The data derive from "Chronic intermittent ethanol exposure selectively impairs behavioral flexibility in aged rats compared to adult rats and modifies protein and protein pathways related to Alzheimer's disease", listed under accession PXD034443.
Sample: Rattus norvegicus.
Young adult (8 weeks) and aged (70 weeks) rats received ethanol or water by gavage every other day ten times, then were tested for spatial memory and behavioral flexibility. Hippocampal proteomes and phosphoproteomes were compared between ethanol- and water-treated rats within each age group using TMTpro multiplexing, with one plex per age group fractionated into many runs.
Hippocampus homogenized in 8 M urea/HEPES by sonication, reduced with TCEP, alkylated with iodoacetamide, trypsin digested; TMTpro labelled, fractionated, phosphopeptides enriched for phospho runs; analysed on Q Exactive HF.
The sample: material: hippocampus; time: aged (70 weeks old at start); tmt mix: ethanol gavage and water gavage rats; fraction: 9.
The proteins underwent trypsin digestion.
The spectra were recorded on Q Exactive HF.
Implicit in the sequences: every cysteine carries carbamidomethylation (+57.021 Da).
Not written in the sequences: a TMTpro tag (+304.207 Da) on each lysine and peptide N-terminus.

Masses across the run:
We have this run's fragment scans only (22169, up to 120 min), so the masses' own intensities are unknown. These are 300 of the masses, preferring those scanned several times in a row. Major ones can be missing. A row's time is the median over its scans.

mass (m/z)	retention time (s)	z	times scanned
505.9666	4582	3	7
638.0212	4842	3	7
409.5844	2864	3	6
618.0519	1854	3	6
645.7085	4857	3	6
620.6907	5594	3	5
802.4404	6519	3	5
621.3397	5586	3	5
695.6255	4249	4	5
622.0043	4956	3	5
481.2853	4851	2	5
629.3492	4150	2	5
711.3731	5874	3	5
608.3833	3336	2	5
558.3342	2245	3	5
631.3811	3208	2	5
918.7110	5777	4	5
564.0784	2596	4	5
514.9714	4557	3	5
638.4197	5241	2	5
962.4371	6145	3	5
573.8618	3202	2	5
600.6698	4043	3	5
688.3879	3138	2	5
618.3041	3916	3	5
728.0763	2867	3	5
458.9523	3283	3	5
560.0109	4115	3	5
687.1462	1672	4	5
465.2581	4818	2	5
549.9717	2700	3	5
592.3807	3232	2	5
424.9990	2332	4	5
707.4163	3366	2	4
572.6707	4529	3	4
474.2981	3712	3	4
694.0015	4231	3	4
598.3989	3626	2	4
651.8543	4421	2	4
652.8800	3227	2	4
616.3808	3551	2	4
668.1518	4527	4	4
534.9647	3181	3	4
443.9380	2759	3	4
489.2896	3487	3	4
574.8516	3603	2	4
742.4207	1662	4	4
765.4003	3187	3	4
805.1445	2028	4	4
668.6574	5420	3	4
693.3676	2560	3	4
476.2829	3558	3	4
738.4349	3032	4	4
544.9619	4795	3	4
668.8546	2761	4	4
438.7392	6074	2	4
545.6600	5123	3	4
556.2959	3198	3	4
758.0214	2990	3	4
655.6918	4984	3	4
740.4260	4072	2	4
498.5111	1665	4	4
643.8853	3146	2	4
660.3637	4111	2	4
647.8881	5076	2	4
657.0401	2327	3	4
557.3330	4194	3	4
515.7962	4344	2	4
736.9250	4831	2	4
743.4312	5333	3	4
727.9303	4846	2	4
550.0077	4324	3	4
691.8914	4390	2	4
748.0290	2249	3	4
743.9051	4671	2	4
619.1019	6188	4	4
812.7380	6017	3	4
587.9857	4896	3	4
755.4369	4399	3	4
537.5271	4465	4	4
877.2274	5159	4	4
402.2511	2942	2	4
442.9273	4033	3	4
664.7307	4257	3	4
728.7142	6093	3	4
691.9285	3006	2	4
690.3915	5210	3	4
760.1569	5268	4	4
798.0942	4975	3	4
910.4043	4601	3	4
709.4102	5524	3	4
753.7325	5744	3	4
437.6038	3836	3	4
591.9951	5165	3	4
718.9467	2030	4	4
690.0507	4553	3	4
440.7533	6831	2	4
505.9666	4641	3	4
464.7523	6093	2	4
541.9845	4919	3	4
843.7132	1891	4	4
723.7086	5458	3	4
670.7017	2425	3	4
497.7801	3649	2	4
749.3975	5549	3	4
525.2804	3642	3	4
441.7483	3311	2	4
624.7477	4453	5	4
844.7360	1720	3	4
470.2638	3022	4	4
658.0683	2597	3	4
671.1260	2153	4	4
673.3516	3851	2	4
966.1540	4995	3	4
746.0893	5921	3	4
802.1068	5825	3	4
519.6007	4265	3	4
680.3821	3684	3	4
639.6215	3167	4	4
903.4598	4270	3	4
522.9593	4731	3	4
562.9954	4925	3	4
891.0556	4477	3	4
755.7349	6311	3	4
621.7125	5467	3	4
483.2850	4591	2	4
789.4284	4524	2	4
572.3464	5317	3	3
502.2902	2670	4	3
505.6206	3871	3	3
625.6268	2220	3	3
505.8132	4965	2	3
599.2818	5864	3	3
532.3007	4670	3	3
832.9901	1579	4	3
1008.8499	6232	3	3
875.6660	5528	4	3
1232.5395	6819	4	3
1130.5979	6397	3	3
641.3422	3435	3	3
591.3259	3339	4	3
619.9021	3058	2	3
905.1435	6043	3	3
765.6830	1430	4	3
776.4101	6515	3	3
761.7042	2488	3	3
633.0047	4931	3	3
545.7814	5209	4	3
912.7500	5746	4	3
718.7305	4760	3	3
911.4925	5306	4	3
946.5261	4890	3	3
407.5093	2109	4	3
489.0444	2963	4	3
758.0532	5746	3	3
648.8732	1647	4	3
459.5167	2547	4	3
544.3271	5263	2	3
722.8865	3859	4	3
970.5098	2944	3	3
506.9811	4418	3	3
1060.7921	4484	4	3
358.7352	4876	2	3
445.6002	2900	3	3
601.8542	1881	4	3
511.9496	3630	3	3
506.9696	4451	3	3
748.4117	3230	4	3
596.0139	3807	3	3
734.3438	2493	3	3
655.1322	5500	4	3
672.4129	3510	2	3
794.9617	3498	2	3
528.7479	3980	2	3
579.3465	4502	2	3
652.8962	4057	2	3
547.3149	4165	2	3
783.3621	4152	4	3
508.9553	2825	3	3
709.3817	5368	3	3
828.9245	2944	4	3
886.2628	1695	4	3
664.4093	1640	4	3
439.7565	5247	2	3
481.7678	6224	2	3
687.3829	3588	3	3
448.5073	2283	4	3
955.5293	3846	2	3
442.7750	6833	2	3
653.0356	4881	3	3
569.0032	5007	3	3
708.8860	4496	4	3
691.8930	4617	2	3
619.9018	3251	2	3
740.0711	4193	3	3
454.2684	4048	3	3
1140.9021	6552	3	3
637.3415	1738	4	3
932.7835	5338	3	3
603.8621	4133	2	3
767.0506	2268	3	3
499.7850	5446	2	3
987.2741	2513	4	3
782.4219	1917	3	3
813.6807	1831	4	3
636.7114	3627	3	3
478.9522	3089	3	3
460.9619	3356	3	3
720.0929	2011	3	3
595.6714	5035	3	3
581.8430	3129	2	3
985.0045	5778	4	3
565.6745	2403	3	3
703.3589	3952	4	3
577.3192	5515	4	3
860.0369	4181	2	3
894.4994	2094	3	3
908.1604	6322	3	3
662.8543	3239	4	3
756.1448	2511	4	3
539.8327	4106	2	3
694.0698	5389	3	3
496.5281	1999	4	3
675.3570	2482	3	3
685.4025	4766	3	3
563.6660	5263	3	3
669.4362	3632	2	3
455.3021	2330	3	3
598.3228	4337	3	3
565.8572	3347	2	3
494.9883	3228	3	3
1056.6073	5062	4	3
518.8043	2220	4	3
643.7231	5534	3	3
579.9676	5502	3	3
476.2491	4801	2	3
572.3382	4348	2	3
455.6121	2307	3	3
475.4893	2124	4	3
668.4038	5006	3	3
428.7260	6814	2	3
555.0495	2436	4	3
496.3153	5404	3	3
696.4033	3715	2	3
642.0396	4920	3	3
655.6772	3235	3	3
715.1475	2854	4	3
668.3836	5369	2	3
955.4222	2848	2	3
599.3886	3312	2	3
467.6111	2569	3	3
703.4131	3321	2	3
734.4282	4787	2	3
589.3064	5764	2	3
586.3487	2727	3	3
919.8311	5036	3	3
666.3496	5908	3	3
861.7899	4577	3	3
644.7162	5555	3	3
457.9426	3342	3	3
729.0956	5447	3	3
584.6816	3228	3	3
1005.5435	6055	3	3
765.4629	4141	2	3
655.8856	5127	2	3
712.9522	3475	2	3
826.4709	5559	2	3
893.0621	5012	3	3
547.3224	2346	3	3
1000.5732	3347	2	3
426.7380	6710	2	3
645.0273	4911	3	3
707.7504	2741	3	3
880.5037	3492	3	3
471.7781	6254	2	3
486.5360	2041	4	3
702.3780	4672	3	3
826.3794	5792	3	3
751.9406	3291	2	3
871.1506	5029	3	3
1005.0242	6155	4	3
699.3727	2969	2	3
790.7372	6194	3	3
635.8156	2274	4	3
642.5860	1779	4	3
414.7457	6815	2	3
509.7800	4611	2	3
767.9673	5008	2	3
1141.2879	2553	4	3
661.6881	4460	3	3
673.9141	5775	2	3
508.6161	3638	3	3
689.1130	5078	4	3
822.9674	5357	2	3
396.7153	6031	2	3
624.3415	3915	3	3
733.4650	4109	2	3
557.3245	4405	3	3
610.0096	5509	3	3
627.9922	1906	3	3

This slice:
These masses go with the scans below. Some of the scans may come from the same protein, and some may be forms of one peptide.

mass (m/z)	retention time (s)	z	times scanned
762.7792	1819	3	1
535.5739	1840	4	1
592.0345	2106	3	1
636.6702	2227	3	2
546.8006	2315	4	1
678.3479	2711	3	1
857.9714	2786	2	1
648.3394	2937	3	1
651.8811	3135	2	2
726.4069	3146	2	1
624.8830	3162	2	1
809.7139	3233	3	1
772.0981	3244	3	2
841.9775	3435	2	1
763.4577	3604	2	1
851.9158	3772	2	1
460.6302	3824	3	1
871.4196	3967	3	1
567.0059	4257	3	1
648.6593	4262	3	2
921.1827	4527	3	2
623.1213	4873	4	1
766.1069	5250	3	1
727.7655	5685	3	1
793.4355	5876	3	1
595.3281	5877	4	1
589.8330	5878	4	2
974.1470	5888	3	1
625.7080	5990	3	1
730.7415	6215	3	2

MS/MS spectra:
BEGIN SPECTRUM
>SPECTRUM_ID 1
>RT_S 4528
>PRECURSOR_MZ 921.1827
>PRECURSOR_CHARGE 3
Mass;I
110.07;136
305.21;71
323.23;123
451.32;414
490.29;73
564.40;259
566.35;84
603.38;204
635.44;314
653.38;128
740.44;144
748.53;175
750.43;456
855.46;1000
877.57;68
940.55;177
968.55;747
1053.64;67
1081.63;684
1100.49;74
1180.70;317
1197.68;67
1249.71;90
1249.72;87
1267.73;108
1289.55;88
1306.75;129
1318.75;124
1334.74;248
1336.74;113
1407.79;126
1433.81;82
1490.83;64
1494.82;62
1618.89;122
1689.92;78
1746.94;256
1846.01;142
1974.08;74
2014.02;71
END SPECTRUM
Rank 1: NAIHDILVSSASGNSNELALK
Match probability: 99%
Source protein: cAMP-dependent protein kinase inhibitor alpha (Pkia, P63249)
Marked peaks:
ion	m/z
imm. H	110.07
intact tag	305.21
y1+	451.32
b2+	490.29
y2+	564.40
b3+	603.38
y3+	635.44
b4+	740.44
y4+	748.53
b5+	855.46
y5+	877.57
a6+	940.55
b6+	968.55
a7+	1053.64
b7+	1081.63
b8+	1180.70
y9+	1249.71
b9-H2O+	1249.72
b9+	1267.73
y10+	1336.74
y11+	1407.79
y12+	1494.82
b17+	2014.02

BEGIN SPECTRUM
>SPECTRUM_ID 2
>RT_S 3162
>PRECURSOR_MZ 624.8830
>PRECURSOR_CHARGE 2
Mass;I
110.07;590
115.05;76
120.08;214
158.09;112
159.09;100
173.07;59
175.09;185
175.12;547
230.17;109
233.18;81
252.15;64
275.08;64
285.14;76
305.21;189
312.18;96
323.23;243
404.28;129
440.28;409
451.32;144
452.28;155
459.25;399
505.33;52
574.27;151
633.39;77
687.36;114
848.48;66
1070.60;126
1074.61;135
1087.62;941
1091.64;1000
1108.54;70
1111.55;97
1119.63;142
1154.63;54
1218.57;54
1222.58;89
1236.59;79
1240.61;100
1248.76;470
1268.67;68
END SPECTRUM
Rank 1: SLQQSLLR
Match probability: 90%
Source protein: F-box and leucine-rich repeat protein 18 (Fbxl18, D3ZU50)
Marked peaks:
ion	m/z
y1-NH3+	158.09
y1+	175.12
intact tag	305.21
b2+	505.33
b3+	633.39
b5+	848.48
precursor+	1248.76

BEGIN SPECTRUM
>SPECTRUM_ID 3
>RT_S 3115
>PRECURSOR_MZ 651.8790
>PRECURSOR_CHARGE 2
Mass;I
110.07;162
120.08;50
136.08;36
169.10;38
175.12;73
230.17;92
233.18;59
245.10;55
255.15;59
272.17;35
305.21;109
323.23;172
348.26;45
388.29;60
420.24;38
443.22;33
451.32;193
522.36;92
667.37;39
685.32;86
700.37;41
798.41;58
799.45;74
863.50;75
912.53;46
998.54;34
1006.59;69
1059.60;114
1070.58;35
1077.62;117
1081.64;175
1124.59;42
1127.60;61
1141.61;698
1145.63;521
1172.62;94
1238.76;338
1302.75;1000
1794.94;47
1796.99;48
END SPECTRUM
Rank 1: FQSPVPAPR
Match probability: 90%
Source protein: Pleckstrin homology-like domain, family B, member 1 (Phldb1, A0ABK0LXJ5)
Marked peaks:
ion	m/z
imm. F	120.08
y1+	175.12
y2-NH3+	255.15
y2+	272.17
intact tag	305.21
b3+	667.37
b5+	863.50
precursor+	1302.75

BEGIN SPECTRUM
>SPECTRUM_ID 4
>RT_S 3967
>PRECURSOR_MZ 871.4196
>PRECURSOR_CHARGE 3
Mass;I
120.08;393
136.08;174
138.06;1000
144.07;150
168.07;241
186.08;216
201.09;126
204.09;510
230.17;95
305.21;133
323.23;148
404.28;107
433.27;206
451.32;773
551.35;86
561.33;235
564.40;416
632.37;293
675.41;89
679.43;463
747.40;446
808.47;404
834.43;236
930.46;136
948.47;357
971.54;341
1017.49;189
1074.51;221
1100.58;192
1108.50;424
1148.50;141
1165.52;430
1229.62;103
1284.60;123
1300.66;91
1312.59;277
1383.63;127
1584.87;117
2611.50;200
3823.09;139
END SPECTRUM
Rank 1: QQADSNCGFAEEYEDLK
Match probability: 99%
Source protein: protein-tyrosine-phosphatase (Ptprj, A0A0G2JXZ9)
Marked peaks:
ion	m/z
imm. F	120.08
imm. Y	136.08
int AE	201.09
intact tag	305.21
b1+	433.27
y1+	451.32
b2+	561.33
y2+	564.40
b3+	632.37
y3+	679.43
b4+	747.40
y4+	808.47
b5+	834.43
b6-H2O+	930.46
b6+	948.47
y5+	971.54
y6+	1100.58
b7+	1108.50
b8-NH3+	1148.50
b8+	1165.52
y7+	1229.62
a9+	1284.60
y8+	1300.66
b9+	1312.59
b10+	1383.63

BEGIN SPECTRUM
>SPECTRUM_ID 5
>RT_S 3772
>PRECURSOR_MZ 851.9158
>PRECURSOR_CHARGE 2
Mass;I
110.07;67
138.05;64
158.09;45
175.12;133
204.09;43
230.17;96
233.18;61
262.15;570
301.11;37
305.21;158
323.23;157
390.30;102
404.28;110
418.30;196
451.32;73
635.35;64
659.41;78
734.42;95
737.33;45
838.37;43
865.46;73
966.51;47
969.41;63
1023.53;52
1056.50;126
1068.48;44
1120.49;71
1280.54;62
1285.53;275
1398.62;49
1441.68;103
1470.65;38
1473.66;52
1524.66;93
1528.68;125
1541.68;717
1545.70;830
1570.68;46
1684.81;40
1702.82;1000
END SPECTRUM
Rank 1: IGCVMTGMTADSR
Match probability: 99%
Source protein: Proteasome subunit alpha type-6 (Psma6, P60901)
Marked peaks:
ion	m/z
y1-NH3+	158.09
y1+	175.12
y2+	262.15
intact tag	305.21
a1+	390.30
b1+	418.30
b3+	635.35
b4+	734.42
y7+	737.33
y8+	838.37
b5+	865.46
b6+	966.51
y9+	969.41
b7+	1023.53
y10+	1068.48
y12+	1285.53
b11+	1441.68
precursor+	1702.82

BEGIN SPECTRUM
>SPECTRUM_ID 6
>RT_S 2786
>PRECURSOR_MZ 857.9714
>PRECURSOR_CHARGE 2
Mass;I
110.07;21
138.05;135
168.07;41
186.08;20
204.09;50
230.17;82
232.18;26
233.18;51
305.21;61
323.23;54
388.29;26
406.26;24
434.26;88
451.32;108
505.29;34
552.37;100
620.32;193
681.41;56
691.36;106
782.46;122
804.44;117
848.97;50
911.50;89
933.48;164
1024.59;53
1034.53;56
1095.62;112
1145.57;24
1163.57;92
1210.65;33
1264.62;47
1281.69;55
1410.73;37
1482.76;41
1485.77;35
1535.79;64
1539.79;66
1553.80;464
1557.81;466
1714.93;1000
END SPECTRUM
Rank 1: EADALETETK
Match probability: 99%
Source protein: Pleckstrin homology-like domain, family B, member 1 (Phldb1, A0ABK0LXJ5)
Marked peaks:
ion	m/z
intact tag	305.21
a1+	406.26
b1+	434.26
y1+	451.32
b2+	505.29
y2+	552.37
b3+	620.32
y3+	681.41
b4+	691.36
y4+	782.46
b5+	804.44
precursor-H2O++	848.97
y5+	911.50
b6+	933.48
y6+	1024.59
b7+	1034.53
y7+	1095.62
b8-H2O+	1145.57
b8+	1163.57
y8+	1210.65
b9+	1264.62
y9+	1281.69
precursor+	1714.93

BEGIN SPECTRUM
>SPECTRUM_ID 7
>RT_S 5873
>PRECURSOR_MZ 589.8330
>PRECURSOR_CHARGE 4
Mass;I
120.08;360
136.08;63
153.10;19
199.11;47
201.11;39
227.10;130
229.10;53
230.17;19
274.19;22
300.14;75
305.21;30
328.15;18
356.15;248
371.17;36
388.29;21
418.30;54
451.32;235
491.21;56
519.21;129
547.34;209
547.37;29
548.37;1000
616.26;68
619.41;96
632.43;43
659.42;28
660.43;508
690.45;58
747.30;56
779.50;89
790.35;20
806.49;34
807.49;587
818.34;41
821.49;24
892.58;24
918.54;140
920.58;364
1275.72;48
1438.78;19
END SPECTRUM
Rank 1: LELFLPEEYPMAAPK
Match probability: 99%
Source protein: Ubiquitin-conjugating enzyme E2 N (Ube2n, Q9EQX9)
Marked peaks:
ion	m/z
imm. F	120.08
imm. Y	136.08
int PE-CO	199.11
int PM-CO	201.11
int PE	227.10
int PM	229.10
int PMA	300.14
intact tag	305.21
int PEE	356.15
int PMAA	371.17
b1+	418.30
y1+	451.32
int PEEY	519.21
b2+	547.34
y2+	548.37
int PEEYP	616.26
y3+	619.41
a3+	632.43
b3+	660.43
y4+	690.45
int PEEYPM	747.30
a4+	779.50
b4+	807.49
y5+	821.49
a5+	892.58
y6+	918.54
b5+	920.58
b8+	1275.72
b9+	1438.78

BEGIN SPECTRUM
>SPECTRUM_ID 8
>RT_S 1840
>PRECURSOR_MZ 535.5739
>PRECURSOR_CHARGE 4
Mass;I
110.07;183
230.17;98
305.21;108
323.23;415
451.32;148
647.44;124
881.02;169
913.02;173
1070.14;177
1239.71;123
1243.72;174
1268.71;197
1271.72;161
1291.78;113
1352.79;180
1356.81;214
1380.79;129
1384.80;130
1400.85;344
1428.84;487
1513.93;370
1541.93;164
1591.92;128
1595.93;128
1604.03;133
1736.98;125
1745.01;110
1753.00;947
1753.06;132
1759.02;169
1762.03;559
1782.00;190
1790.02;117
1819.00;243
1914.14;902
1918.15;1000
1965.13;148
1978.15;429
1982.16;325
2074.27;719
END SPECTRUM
Rank 1: none found

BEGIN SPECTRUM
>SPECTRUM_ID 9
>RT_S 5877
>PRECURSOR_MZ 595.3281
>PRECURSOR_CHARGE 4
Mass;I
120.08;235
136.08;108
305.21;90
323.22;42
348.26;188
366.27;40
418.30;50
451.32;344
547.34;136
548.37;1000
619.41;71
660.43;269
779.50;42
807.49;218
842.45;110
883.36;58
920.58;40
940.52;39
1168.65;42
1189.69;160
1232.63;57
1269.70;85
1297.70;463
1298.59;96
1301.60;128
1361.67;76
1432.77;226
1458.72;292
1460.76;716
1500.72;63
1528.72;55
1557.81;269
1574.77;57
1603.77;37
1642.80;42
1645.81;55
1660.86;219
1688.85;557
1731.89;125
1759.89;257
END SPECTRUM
Against scan 7, the neutral mass is about 21.98 Da heavier. The peaks in common include that scan's b1+, b2+, b3+, b4+, b5+, y1+, y2+ and y3+. Shifted by that mass: that scan's b8+ to 1297.70, b9+ to 1460.76.
Rank 1: LELFLPEEYPMAAPK and a sodium ion in place of a proton (+21.982 Da), position not fixed by the fragments
Match probability: 90%
Source protein: Ubiquitin-conjugating enzyme E2 N (Ube2n, Q9EQX9)
Marked peaks:
ion	m/z
imm. F	120.08
imm. Y	136.08
intact tag	305.21
b1+	418.30
y1+	451.32
b2+	547.34
y2+	548.37
y3+	619.41
b3+	660.43
a4+	779.50
b4+	807.49
b5+	920.58
y8+	1232.63
a8+	1269.70
b8+	1297.70
y9+	1361.67
a9+	1432.77
y10+	1458.72
b9+	1460.76
b10+	1557.81
a11+	1660.86
b11+	1688.85
a12+	1731.89
b12+	1759.89

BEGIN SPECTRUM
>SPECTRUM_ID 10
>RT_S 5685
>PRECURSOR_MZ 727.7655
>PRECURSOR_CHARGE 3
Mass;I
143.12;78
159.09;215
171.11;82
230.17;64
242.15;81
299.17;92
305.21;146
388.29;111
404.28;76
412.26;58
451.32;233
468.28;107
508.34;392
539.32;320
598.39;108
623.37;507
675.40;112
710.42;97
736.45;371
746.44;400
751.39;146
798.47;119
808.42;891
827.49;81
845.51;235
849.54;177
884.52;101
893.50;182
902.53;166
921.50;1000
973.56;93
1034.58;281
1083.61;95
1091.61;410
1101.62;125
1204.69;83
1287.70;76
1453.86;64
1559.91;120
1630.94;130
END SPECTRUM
Rank 1: YAPDGIIGLQLIN[+0.9840]GK
Match probability: 99%
Source protein: Glutamate receptor ionotropic, NMDA 1 (Grin1, P35439)
Marked peaks:
ion	m/z
int GI-CO	143.12
int GI	171.11
int LQ	242.15
int GLQ	299.17
intact tag	305.21
int IGLQ	412.26
y1+	451.32
b1+	468.28
y2+	508.34
b2+	539.32
y3+	623.37
y4+	736.45
b4+	751.39
b5+	808.42
y5+	849.54
a6+	893.50
b6+	921.50
b7+	1034.58
b8+	1091.61
b9+	1204.69

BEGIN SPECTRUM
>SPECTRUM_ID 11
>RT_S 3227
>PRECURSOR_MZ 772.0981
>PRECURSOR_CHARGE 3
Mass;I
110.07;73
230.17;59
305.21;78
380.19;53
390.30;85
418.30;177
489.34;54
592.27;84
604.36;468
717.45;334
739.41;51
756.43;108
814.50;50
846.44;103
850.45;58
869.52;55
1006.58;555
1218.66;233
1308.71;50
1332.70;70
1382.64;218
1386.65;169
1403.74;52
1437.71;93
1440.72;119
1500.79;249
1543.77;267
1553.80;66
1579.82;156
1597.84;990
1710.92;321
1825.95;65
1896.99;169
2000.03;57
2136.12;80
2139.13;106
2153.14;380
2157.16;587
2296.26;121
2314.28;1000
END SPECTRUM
Rank 1: no reliable match

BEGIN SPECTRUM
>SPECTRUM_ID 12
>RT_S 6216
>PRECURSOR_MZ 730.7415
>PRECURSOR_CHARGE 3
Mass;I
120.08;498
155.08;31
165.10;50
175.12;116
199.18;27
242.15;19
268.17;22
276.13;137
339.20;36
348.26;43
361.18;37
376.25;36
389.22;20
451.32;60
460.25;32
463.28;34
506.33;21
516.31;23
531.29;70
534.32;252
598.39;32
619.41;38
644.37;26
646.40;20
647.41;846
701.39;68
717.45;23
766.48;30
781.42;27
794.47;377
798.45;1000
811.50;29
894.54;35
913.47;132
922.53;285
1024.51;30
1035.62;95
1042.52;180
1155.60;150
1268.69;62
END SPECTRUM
Rank 1: ASALFQLLEDPGLAVADR
Match probability: 99%
Source protein: Tubulin polyglutamylase complex subunit 1 (Tpgs1, D4A463)
Marked peaks:
ion	m/z
imm. F	120.08
int PG	155.08
y1+	175.12
int QL	242.15
int PGL	268.17
int FQ	276.13
int PGLA	339.20
a1+	348.26
y3+	361.18
b1+	376.25
int LFQ	389.22
y4+	460.25
b2+	463.28
a3+	506.33
b3-H2O+	516.31
y5+	531.29
b3+	534.32
a4+	619.41
y6+	644.37
b4+	647.41
y7+	701.39
a5+	766.48
y8-NH3+	781.42
b5+	794.47
y8+	798.45
a6+	894.54
y9+	913.47
b6+	922.53
y10-H2O+	1024.51
b7+	1035.62
y10+	1042.52
y11+	1155.60
y12+	1268.69

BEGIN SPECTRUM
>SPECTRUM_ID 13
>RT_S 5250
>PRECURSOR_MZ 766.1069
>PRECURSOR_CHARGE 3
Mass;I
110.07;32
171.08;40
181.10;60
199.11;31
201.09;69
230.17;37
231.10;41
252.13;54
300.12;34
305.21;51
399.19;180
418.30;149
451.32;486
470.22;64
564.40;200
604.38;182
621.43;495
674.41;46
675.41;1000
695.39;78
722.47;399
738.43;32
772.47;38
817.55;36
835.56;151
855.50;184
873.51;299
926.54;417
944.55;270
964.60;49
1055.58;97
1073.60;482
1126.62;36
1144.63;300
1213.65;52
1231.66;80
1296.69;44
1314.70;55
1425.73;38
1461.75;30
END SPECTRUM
Rank 1: IWAPTAEASTELTGLK
Match probability: 99%
Source protein: DDB1- and CUL4-associated factor 8 (Dcaf8, Q5U2M6)
Marked peaks:
ion	m/z
int PT-H2O	181.10
int PT	199.11
int AE	201.09
int TE	231.10
intact tag	305.21
int PTAE	399.19
b1+	418.30
y1+	451.32
int PTAEA	470.22
y2+	564.40
b2+	604.38
y3+	621.43
b3+	675.41
y4+	722.47
b4+	772.47
y5-H2O+	817.55
y5+	835.56
b5-H2O+	855.50
b5+	873.51
b6-H2O+	926.54
b6+	944.55
y6+	964.60
b7-H2O+	1055.58
b7+	1073.60
b8-H2O+	1126.62
b8+	1144.63
b9-H2O+	1213.65
b9+	1231.66
b10-H2O+	1314.70
b11+	1461.75

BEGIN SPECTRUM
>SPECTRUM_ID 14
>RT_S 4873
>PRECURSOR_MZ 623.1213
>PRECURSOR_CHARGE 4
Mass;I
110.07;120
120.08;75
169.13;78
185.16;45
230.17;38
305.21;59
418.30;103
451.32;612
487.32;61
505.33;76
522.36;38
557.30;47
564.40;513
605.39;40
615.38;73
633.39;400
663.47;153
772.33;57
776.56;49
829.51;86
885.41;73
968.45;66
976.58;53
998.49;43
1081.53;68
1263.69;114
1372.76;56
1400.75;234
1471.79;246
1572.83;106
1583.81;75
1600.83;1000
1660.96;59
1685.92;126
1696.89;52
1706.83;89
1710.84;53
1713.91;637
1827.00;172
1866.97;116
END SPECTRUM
Rank 1: LSQDWLM[+15.9949]VKEAIK
Match probability: 75%
Alternative assignments: anything else (confidence 25%)
Source protein: Leucine-rich repeat-containing protein 56 (Lrrc56, Q4V8C9), if the peptide is right
Marked peaks:
ion	m/z
intact tag	305.21
b1+	418.30
y1+	451.32
b2-H2O+	487.32
b2+	505.33
y2+	564.40
a3+	605.39
b3-H2O+	615.38
b3+	633.39

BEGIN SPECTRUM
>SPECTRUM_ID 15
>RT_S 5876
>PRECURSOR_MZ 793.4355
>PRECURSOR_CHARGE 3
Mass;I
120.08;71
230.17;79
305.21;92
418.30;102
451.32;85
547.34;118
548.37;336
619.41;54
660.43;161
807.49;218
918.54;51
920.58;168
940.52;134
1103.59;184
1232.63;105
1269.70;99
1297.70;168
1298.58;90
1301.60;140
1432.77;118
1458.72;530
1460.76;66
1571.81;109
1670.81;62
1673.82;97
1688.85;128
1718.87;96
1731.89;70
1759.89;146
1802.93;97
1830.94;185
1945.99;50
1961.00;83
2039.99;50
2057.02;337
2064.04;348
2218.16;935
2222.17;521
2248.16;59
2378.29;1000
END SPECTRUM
Same neutral mass as scan 9, in a different charge state and at about the same time. Shared peaks include that scan's b9+, b11+, b12+, y1+, y2+, y3+, y8+ and y10+.
Rank 1: LELFLPEEYPMAAPK and a sodium ion in place of a proton (+21.982 Da), position not fixed by the fragments
Match probability: 90%
Source protein: Ubiquitin-conjugating enzyme E2 N (Ube2n, Q9EQX9)
Marked peaks:
ion	m/z
imm. F	120.08
intact tag	305.21
b1+	418.30
y1+	451.32
b2+	547.34
y2+	548.37
y3+	619.41
b3+	660.43
b4+	807.49
y6+	918.54
b5+	920.58
y8+	1232.63
a8+	1269.70
b8+	1297.70
a9+	1432.77
y10+	1458.72
b9+	1460.76
y11+	1571.81
b11+	1688.85
y12+	1718.87
a12+	1731.89
b12+	1759.89
a13+	1802.93
b13+	1830.94
y14+	1961.00
precursor+	2378.29

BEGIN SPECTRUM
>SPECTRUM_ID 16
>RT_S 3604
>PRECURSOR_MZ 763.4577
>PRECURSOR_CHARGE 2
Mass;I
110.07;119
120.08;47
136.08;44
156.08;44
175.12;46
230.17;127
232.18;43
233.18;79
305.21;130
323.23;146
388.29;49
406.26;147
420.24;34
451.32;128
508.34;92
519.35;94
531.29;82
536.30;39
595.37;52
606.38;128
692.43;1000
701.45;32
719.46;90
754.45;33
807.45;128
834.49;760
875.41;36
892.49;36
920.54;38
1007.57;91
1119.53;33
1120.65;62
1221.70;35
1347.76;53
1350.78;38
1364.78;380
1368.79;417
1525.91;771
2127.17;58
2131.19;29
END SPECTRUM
Rank 1: TLSLDPSGK
Match probability: 99%
Source protein: Glycerate kinase (Glyctk, Q0VGK3)
Marked peaks:
ion	m/z
intact tag	305.21
b1+	406.26
y1+	451.32
y2+	508.34
b2+	519.35
y3+	595.37
b3+	606.38
y4+	692.43
b4-H2O+	701.45
b4+	719.46
precursor-H2O++	754.45
y5+	807.45
b5+	834.49
y6+	920.54
y7+	1007.57
y8+	1120.65
precursor+	1525.91

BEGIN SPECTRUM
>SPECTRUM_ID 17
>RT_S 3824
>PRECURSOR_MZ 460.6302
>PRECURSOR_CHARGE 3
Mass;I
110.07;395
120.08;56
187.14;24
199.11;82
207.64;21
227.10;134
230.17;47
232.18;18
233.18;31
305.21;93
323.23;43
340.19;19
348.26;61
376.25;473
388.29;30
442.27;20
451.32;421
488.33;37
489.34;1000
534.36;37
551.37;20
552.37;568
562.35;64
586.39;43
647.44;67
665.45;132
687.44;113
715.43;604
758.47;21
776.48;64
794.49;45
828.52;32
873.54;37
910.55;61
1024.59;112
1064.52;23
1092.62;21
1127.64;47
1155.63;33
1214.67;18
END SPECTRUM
Rank 1: AIPELTK
Match probability: 85%
Alternative assignments: ALPELTK (confidence 10%)
The sequence fits with Ile and with Leu.
Source protein: Catenin beta-1 (Ctnnb1, Q9WU82) (or a close relative)
Marked peaks for the leading candidate:
ion	m/z
int PE-CO	199.11
int PE	227.10
intact tag	305.21
int IPE	340.19
a1+	348.26
b1+	376.25
y1+	451.32
b2+	489.34
y2-H2O+	534.36
y2+	552.37
b3+	586.39
y3-H2O+	647.44
y3+	665.45
a4+	687.44
b4+	715.43
y4-H2O+	776.48
y4+	794.49
b5+	828.52
y5-H2O+	873.54

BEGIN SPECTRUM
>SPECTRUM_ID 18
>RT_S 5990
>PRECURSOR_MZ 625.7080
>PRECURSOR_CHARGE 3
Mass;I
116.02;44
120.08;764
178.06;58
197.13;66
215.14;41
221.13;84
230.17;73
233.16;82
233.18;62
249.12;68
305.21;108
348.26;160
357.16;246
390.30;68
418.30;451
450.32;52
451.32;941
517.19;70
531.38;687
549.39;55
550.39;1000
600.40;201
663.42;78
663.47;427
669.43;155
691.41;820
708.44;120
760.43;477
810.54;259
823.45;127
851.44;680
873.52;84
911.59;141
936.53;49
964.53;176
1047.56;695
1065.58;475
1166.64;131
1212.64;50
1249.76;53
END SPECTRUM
Rank 1: ILCCLTFLVK
Match probability: 99%
Source protein: Importin 4 (Predicted), isoform CRA_b (Ipo4, A6KH24)
Marked peaks:
ion	m/z
imm. F	120.08
int LT-H2O	197.13
int LT	215.14
int TF-CO	221.13
int TF	249.12
intact tag	305.21
a1+	390.30
b1+	418.30
y1+	451.32
b2+	531.38
y2+	550.39
a3+	663.42
y3+	663.47
b3+	691.41
y4+	810.54
a4+	823.45
b4+	851.44
y5+	911.59
a5+	936.53
b5+	964.53
b6-H2O+	1047.56
b6+	1065.58
b7+	1212.64

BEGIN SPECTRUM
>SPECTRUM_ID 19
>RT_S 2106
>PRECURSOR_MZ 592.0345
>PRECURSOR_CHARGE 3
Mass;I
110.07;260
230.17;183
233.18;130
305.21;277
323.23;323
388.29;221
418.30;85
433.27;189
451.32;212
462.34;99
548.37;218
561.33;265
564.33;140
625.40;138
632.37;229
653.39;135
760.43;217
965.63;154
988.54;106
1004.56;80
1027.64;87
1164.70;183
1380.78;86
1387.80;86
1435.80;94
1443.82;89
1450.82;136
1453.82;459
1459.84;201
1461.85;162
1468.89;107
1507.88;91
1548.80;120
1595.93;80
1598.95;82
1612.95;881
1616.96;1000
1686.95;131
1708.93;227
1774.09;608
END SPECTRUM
Rank 1: LKDQETK
Match probability: 90%
Source protein: Peptidyl-prolyl cis-trans isomerase FKBP9 (Fkbp9, Q66H94)
Marked peaks:
ion	m/z
intact tag	305.21
b1+	418.30
y1+	451.32
b6-H2O++	653.39
b3+	965.63
precursor+	1774.09

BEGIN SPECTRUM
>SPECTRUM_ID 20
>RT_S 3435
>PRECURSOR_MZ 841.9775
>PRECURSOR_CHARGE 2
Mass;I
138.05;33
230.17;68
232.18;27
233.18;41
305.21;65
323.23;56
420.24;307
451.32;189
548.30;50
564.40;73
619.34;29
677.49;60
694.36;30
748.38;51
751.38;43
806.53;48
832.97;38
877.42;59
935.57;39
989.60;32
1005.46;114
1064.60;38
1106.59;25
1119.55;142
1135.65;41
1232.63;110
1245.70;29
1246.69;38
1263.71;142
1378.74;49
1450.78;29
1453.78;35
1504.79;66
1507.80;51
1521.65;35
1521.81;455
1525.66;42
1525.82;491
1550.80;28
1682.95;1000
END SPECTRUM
Rank 1: SQVSLLGPPPGGGGR
Match probability: 60%
Alternative assignments: anything else (confidence 40%)
Source protein: Potassium/sodium hyperpolarization-activated cyclic nucleotide-gated channel 3 (Hcn3, Q9JKA8), if the peptide is right
Marked peaks:
ion	m/z
intact tag	305.21
y8+	694.36
y9+	751.38
precursor-H2O++	832.97
b7+	989.60
y12+	1064.60
b10-NH3+	1263.71
precursor+	1682.95

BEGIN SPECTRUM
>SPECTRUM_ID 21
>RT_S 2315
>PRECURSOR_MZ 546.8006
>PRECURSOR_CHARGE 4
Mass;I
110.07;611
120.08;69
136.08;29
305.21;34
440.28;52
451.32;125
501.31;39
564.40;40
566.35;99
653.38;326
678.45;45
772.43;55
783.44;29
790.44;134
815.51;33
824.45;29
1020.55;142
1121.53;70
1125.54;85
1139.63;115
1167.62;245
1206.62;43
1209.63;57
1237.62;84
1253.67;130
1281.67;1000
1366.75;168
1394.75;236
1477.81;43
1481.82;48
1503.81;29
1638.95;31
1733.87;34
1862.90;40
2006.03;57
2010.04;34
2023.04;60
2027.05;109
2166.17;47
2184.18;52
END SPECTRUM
Rank 1: RGPQGYGFNLHSDK
Match probability: 99%
Source protein: Na(+)/H(+) exchange regulatory cofactor NHE-RF2 (Nherf2, Q920G2)
Marked peaks:
ion	m/z
imm. H	110.07
imm. F	120.08
imm. Y	136.08
intact tag	305.21
y1+	451.32
b2-NH3+	501.31
y2+	566.35
y3+	653.38
y4-H2O+	772.43
b5-NH3+	783.44
y4+	790.44
b7+	1020.55
a8+	1139.63
b8+	1167.62
a9+	1253.67
b9+	1281.67
a10+	1366.75
b10+	1394.75
b13+	1733.87
precursor+	2184.18

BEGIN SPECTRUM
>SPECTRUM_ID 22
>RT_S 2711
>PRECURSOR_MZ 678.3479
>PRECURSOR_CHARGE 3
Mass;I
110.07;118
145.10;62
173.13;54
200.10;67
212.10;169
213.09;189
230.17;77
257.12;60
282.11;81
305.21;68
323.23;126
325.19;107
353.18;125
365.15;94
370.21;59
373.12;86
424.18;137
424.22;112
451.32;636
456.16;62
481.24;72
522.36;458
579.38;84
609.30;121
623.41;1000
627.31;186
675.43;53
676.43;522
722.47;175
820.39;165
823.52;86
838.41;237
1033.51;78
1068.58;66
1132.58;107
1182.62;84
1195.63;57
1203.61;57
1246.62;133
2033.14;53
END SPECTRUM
Rank 1: unknown

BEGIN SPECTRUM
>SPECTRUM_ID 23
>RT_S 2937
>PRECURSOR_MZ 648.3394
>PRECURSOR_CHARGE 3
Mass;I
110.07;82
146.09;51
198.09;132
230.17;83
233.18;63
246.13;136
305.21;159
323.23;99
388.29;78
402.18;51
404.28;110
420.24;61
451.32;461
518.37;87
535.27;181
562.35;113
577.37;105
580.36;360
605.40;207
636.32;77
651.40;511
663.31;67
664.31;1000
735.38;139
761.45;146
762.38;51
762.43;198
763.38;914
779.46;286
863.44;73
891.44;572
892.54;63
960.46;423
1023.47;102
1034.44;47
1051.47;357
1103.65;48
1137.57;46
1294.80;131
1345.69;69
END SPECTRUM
Rank 1: DDEVQCIQAEK
Match probability: 99%
Source protein: RNA helicase (Rig1, A0A8I6GKW7)
Marked peaks:
ion	m/z
intact tag	305.21
int QCI	402.18
b1+	420.24
y1+	451.32
b2+	535.27
y2-H2O+	562.35
y2+	580.36
a3+	636.32
y3+	651.40
b3+	664.31
a4+	735.38
y4-H2O+	761.45
y4-NH3+	762.43
b4+	763.38
y4+	779.46
a5+	863.44
b5+	891.44
y5+	892.54
a6+	1023.47
b6-NH3+	1034.44
b6+	1051.47

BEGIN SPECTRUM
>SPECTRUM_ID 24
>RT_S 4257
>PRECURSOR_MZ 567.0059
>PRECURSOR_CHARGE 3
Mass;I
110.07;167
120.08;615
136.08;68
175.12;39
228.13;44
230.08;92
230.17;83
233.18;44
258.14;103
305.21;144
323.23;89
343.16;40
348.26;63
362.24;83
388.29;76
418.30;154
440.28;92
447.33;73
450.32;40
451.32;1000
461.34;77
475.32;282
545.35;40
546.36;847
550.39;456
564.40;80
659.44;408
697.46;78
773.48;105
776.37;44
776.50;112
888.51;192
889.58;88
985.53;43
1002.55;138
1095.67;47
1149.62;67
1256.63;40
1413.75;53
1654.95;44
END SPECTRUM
Rank 1: GIALNDNFVK
Match probability: 99%
Source protein: Glyceraldehyde-3-phosphate dehydrogenase (Gapdh, P04797) (or a close relative)
Marked peaks:
ion	m/z
imm. F	120.08
int LN	228.13
int ND	230.08
intact tag	305.21
int LND	343.16
b1+	362.24
a2+	447.33
y1+	451.32
b2+	475.32
b3+	546.36
y2+	550.39
b4+	659.44
y3+	697.46
b5+	773.48
b6+	888.51
b7-NH3+	985.53
b7+	1002.55
b8+	1149.62

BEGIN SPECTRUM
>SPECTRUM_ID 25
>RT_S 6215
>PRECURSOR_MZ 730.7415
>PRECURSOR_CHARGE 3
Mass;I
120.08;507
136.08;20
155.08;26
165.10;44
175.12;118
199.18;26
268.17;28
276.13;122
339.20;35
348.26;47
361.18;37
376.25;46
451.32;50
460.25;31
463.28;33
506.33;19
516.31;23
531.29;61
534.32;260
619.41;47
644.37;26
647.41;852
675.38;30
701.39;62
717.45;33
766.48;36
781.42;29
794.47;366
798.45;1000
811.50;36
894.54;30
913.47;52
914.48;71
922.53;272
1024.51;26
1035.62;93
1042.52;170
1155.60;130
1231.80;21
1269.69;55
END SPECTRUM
The same precursor as scan 12 and at about the same time. Shared peaks include scan 12's y4+, y5+, y6+, y7+, y8+, y9+, y10+ and y11+.
Rank 1: ASALFQLLEDPGLAVADR
Match probability: 99%
Source protein: Tubulin polyglutamylase complex subunit 1 (Tpgs1, D4A463)
Marked peaks:
ion	m/z
imm. F	120.08
int PG	155.08
y1+	175.12
int PGL	268.17
int FQ	276.13
int PGLA	339.20
a1+	348.26
y3+	361.18
b1+	376.25
y4+	460.25
b2+	463.28
a3+	506.33
b3-H2O+	516.31
y5+	531.29
b3+	534.32
a4+	619.41
y6+	644.37
b4+	647.41
y7+	701.39
a5+	766.48
y8-NH3+	781.42
b5+	794.47
y8+	798.45
a6+	894.54
y9+	913.47
b6+	922.53
y10-H2O+	1024.51
b7+	1035.62
y10+	1042.52
y11+	1155.60

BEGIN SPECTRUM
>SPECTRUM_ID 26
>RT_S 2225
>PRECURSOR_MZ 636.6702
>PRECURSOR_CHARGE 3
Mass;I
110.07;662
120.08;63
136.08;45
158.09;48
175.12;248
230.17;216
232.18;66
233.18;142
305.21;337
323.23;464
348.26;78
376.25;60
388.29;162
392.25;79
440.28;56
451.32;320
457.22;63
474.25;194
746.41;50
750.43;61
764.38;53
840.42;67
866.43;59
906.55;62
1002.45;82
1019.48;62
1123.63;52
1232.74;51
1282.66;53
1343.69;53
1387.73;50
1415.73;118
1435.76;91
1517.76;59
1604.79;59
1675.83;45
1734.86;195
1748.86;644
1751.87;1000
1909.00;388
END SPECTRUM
Rank 1: SFSCSEKPMAR
Match probability: 90%
Source protein: Rho guanine nucleotide exchange factor 17 (Arhgef17, A0A0G2JXT9)
Marked peaks:
ion	m/z
imm. F	120.08
y1-NH3+	158.09
y1+	175.12
intact tag	305.21
b1+	392.25
y4-NH3+	457.22
y4+	474.25
y5+	906.55
b6+	1002.45
y8+	1282.66

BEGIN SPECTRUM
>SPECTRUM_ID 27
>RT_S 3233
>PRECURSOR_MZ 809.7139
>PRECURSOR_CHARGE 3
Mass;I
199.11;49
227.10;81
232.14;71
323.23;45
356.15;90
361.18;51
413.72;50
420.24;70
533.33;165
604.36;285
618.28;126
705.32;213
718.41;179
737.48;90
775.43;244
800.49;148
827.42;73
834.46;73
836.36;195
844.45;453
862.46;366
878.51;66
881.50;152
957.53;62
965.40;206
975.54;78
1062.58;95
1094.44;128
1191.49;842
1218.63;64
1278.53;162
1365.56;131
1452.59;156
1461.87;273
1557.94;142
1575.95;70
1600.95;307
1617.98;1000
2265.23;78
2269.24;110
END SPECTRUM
Rank 1: DLANGSLSSSPEEMSGAEEGR
Match probability: 99%
Source protein: DDB1- and CUL4-associated factor 8 (Dcaf8, Q5U2M6)
Marked peaks:
ion	m/z
int PE-CO	199.11
int PE	227.10
y2+	232.14
int PEE	356.15
y3+	361.18
b1+	420.24
b2+	533.33
b3+	604.36
y6+	618.28
y7+	705.32
b4+	718.41
b5+	775.43
a6+	834.46
y8+	836.36
b6-H2O+	844.45
b6+	862.46
b7-H2O+	957.53
y9+	965.40
b7+	975.54
b8+	1062.58
y10+	1094.44
y11+	1191.49
b10-H2O+	1218.63
y12+	1278.53
y13+	1365.56
y14+	1452.59

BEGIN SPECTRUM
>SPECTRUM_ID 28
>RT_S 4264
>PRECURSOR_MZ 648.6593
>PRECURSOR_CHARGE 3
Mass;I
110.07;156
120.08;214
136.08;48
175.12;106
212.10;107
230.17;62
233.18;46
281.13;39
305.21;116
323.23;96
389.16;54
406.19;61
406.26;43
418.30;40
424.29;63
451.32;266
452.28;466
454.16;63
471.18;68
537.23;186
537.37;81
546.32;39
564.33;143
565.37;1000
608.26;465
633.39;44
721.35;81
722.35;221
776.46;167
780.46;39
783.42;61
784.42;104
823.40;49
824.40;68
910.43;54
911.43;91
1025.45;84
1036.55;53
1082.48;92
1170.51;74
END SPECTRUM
Rank 1: FLPNSGDSTLAMCAR
Match probability: 99%
Source protein: DDB1- and CUL4-associated factor 8 (Dcaf8, Q5U2M6)
Marked peaks:
ion	m/z
imm. F	120.08
y1+	175.12
int PN	212.10
intact tag	305.21
y3-NH3+	389.16
y3+	406.19
a1+	424.29
b1+	452.28
int PNSGD	471.18
y4+	537.23
a2+	537.37
b2+	565.37
y5+	608.26
y6+	721.35
b4+	776.46

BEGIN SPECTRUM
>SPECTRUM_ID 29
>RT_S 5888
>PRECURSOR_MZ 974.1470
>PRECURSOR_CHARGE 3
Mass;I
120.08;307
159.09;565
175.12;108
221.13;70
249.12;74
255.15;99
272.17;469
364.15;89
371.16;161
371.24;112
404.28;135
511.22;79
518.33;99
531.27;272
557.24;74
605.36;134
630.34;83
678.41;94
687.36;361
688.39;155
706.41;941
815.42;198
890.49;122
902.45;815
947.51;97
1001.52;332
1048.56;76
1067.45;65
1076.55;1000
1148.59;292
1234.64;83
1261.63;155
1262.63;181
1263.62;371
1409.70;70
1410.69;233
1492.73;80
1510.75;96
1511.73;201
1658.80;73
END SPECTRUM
Rank 1: VNSTPSGEWFTFDFVSQGVCVPR
Match probability: 99%
Source protein: Aspartate beta-hydroxylase domain-containing protein 2 (Asphd2, Q5HZW3)
Marked peaks:
ion	m/z
imm. F	120.08
imm. W	159.09
y1+	175.12
int FT-CO	221.13
int FT	249.12
y2-NH3+	255.15
y2+	272.17
int TFD	364.15
int PSGE	371.16
y3+	371.24
b1+	404.28
int FTFD	511.22
b2+	518.33
y4+	531.27
int PSGEW	557.24
b3+	605.36
y5+	630.34
a4+	678.41
y6+	687.36
b4-H2O+	688.39
b4+	706.41
y7+	815.42
b6+	890.49
y8+	902.45
b7+	947.51
y9+	1001.52
a8+	1048.56
b8+	1076.55
y10+	1148.59
a9+	1234.64
b9+	1262.63
y11+	1263.62
b10+	1409.70
y12+	1410.69
b11-H2O+	1492.73
b11+	1510.75
y13+	1511.73
y14+	1658.80

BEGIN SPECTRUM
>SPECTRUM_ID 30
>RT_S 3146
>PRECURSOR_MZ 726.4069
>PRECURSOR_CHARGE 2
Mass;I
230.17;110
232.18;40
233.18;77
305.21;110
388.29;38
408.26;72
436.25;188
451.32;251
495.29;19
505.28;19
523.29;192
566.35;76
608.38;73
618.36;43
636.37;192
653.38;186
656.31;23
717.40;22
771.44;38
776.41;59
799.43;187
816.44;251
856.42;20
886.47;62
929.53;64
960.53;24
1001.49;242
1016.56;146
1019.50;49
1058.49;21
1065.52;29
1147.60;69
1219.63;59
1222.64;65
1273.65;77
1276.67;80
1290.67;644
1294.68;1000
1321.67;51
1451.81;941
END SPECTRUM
Rank 1: MSIYSDK
Match probability: 99%
Source protein: Glutamate receptor ionotropic, NMDA 1 (Grin1, P35439)
Marked peaks:
ion	m/z
intact tag	305.21
a1+	408.26
b1+	436.25
y1+	451.32
a2+	495.29
b2-H2O+	505.28
b2+	523.29
y2+	566.35
a3+	608.38
b3-H2O+	618.36
b3+	636.37
y3+	653.38
precursor-H2O++	717.40
a4+	771.44
b4+	799.43
y4+	816.44
b5+	886.47
y5+	929.53
b6+	1001.49
y6+	1016.56
precursor+	1451.81

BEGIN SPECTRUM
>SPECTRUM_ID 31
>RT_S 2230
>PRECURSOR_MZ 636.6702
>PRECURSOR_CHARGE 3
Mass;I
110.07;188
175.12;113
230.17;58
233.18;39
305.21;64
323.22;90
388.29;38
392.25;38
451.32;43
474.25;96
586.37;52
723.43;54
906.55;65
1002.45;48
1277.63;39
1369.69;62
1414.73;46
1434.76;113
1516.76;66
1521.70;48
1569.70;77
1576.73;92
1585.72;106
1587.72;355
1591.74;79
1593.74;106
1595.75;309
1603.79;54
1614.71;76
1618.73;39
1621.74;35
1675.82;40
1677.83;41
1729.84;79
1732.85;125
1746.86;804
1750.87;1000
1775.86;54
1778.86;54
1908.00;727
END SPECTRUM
Same precursor as scan 26 and at about the same time. The peaks in common include that scan's b1+, b6+, y1+, y4+ and y5+.
Rank 1: SFSCSEKPMAR
Match probability: 90%
Source protein: Rho guanine nucleotide exchange factor 17 (Arhgef17, A0A0G2JXT9)
Marked peaks:
ion	m/z
y1+	175.12
intact tag	305.21
b1+	392.25
y4+	474.25
y5+	906.55
b6+	1002.45
y9+	1369.69
b7+	1434.76
y10+	1516.76
precursor+	1908.00

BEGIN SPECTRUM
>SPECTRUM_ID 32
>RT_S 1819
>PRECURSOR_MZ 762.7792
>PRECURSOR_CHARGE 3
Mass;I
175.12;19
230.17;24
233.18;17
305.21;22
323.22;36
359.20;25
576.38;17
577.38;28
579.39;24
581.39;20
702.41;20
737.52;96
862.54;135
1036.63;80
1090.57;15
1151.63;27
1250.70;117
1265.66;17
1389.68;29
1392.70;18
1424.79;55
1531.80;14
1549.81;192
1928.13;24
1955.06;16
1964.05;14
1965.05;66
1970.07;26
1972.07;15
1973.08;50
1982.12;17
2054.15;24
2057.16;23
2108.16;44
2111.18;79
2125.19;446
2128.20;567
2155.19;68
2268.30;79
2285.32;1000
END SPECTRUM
Rank 1: KPSDVSSDAKPSR
Match probability: 99%
Source protein: Papillary renal cell carcinoma (Translocation-associated) (Predicted) (Prcc, A0A9K3Y8G4)
Marked peaks:
ion	m/z
y1+	175.12
intact tag	305.21
y3+	359.20
b1+	737.52
y5+	862.54
b4+	1036.63
y8+	1151.63
y9+	1250.70
b8+	1424.79
y12-H2O+	1531.80
y12+	1549.81
b10+	1928.13

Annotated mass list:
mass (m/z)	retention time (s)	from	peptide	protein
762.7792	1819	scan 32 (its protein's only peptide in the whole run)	KPSDVSSDAKPSR	Prcc (rests on one peptide)
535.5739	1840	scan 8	not assigned	-
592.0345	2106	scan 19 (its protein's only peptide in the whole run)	LKDQETK	Fkbp9 (rests on one peptide)
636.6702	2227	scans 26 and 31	SFSCSEKPMAR	Arhgef17
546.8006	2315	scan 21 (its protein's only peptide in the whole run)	RGPQGYGFNLHSDK	Nherf2 (rests on one peptide)
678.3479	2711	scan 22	not assigned	-
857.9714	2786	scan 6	EADALETETK	Phldb1
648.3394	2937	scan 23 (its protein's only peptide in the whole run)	DDEVQCIQAEK	Rig1 (rests on one peptide)
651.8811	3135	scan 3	FQSPVPAPR	Phldb1
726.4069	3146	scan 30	MSIYSDK	Grin1
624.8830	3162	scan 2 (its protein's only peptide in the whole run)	SLQQSLLR	Fbxl18 (rests on one peptide)
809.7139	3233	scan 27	DLANGSLSSSPEEMSGAEEGR	Dcaf8
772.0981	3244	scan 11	not assigned	-
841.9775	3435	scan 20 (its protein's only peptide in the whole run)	SQVSLLGPPPGGGGR (uncertain)	Hcn3, if the peptide is right (rests on one peptide)
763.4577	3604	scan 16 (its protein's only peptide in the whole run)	TLSLDPSGK	Glyctk (rests on one peptide)
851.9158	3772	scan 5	IGCVMTGMTADSR	Psma6
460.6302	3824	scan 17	AIPELTK	Ctnnb1 (or a close relative)
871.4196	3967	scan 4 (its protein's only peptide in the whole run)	QQADSNCGFAEEYEDLK	Ptprj (rests on one peptide)
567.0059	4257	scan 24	GIALNDNFVK	Gapdh (or a close relative)
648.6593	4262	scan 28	FLPNSGDSTLAMCAR	Dcaf8
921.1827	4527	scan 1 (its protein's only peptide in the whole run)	NAIHDILVSSASGNSNELALK	Pkia (rests on one peptide)
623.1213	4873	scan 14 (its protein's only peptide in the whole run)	LSQDWLM[+15.9949]VKEAIK (uncertain)	Lrrc56, if the peptide is right (rests on one peptide)
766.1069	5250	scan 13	IWAPTAEASTELTGLK	Dcaf8
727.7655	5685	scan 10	YAPDGIIGLQLIN[+0.9840]GK	Grin1
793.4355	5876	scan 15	LELFLPEEYPMAAPK, carrying a sodium ion in place of a proton (+21.982 Da) at an undetermined site	Ube2n
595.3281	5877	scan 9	LELFLPEEYPMAAPK, carrying a sodium ion in place of a proton (+21.982 Da) at an undetermined site	Ube2n
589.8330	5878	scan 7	LELFLPEEYPMAAPK	Ube2n
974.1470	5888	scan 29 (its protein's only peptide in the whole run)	VNSTPSGEWFTFDFVSQGVCVPR	Asphd2 (rests on one peptide)
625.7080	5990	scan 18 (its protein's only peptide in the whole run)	ILCCLTFLVK	Ipo4 (rests on one peptide)
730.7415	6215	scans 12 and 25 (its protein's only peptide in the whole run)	ASALFQLLEDPGLAVADR	Tpgs1 (rests on one peptide)

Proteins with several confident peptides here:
- Scans 3 and 6: 2 peptides of Pleckstrin homology-like domain, family B, member 1 (Phldb1, A0ABK0LXJ5). These scans cover residues 500-508 and 913-922 of its 1548 residues.
- Scans 10 and 30: 2 peptides of Glutamate receptor ionotropic, NMDA 1 (Grin1, P35439). These scans cover residues 125-131 and 261-275 of its 938 residues.
- Scans 13, 27 and 28: 3 peptides of DDB1- and CUL4-associated factor 8 (Dcaf8, Q5U2M6). These scans cover residues 13-33, 238-252 and 498-513 of its 591 residues.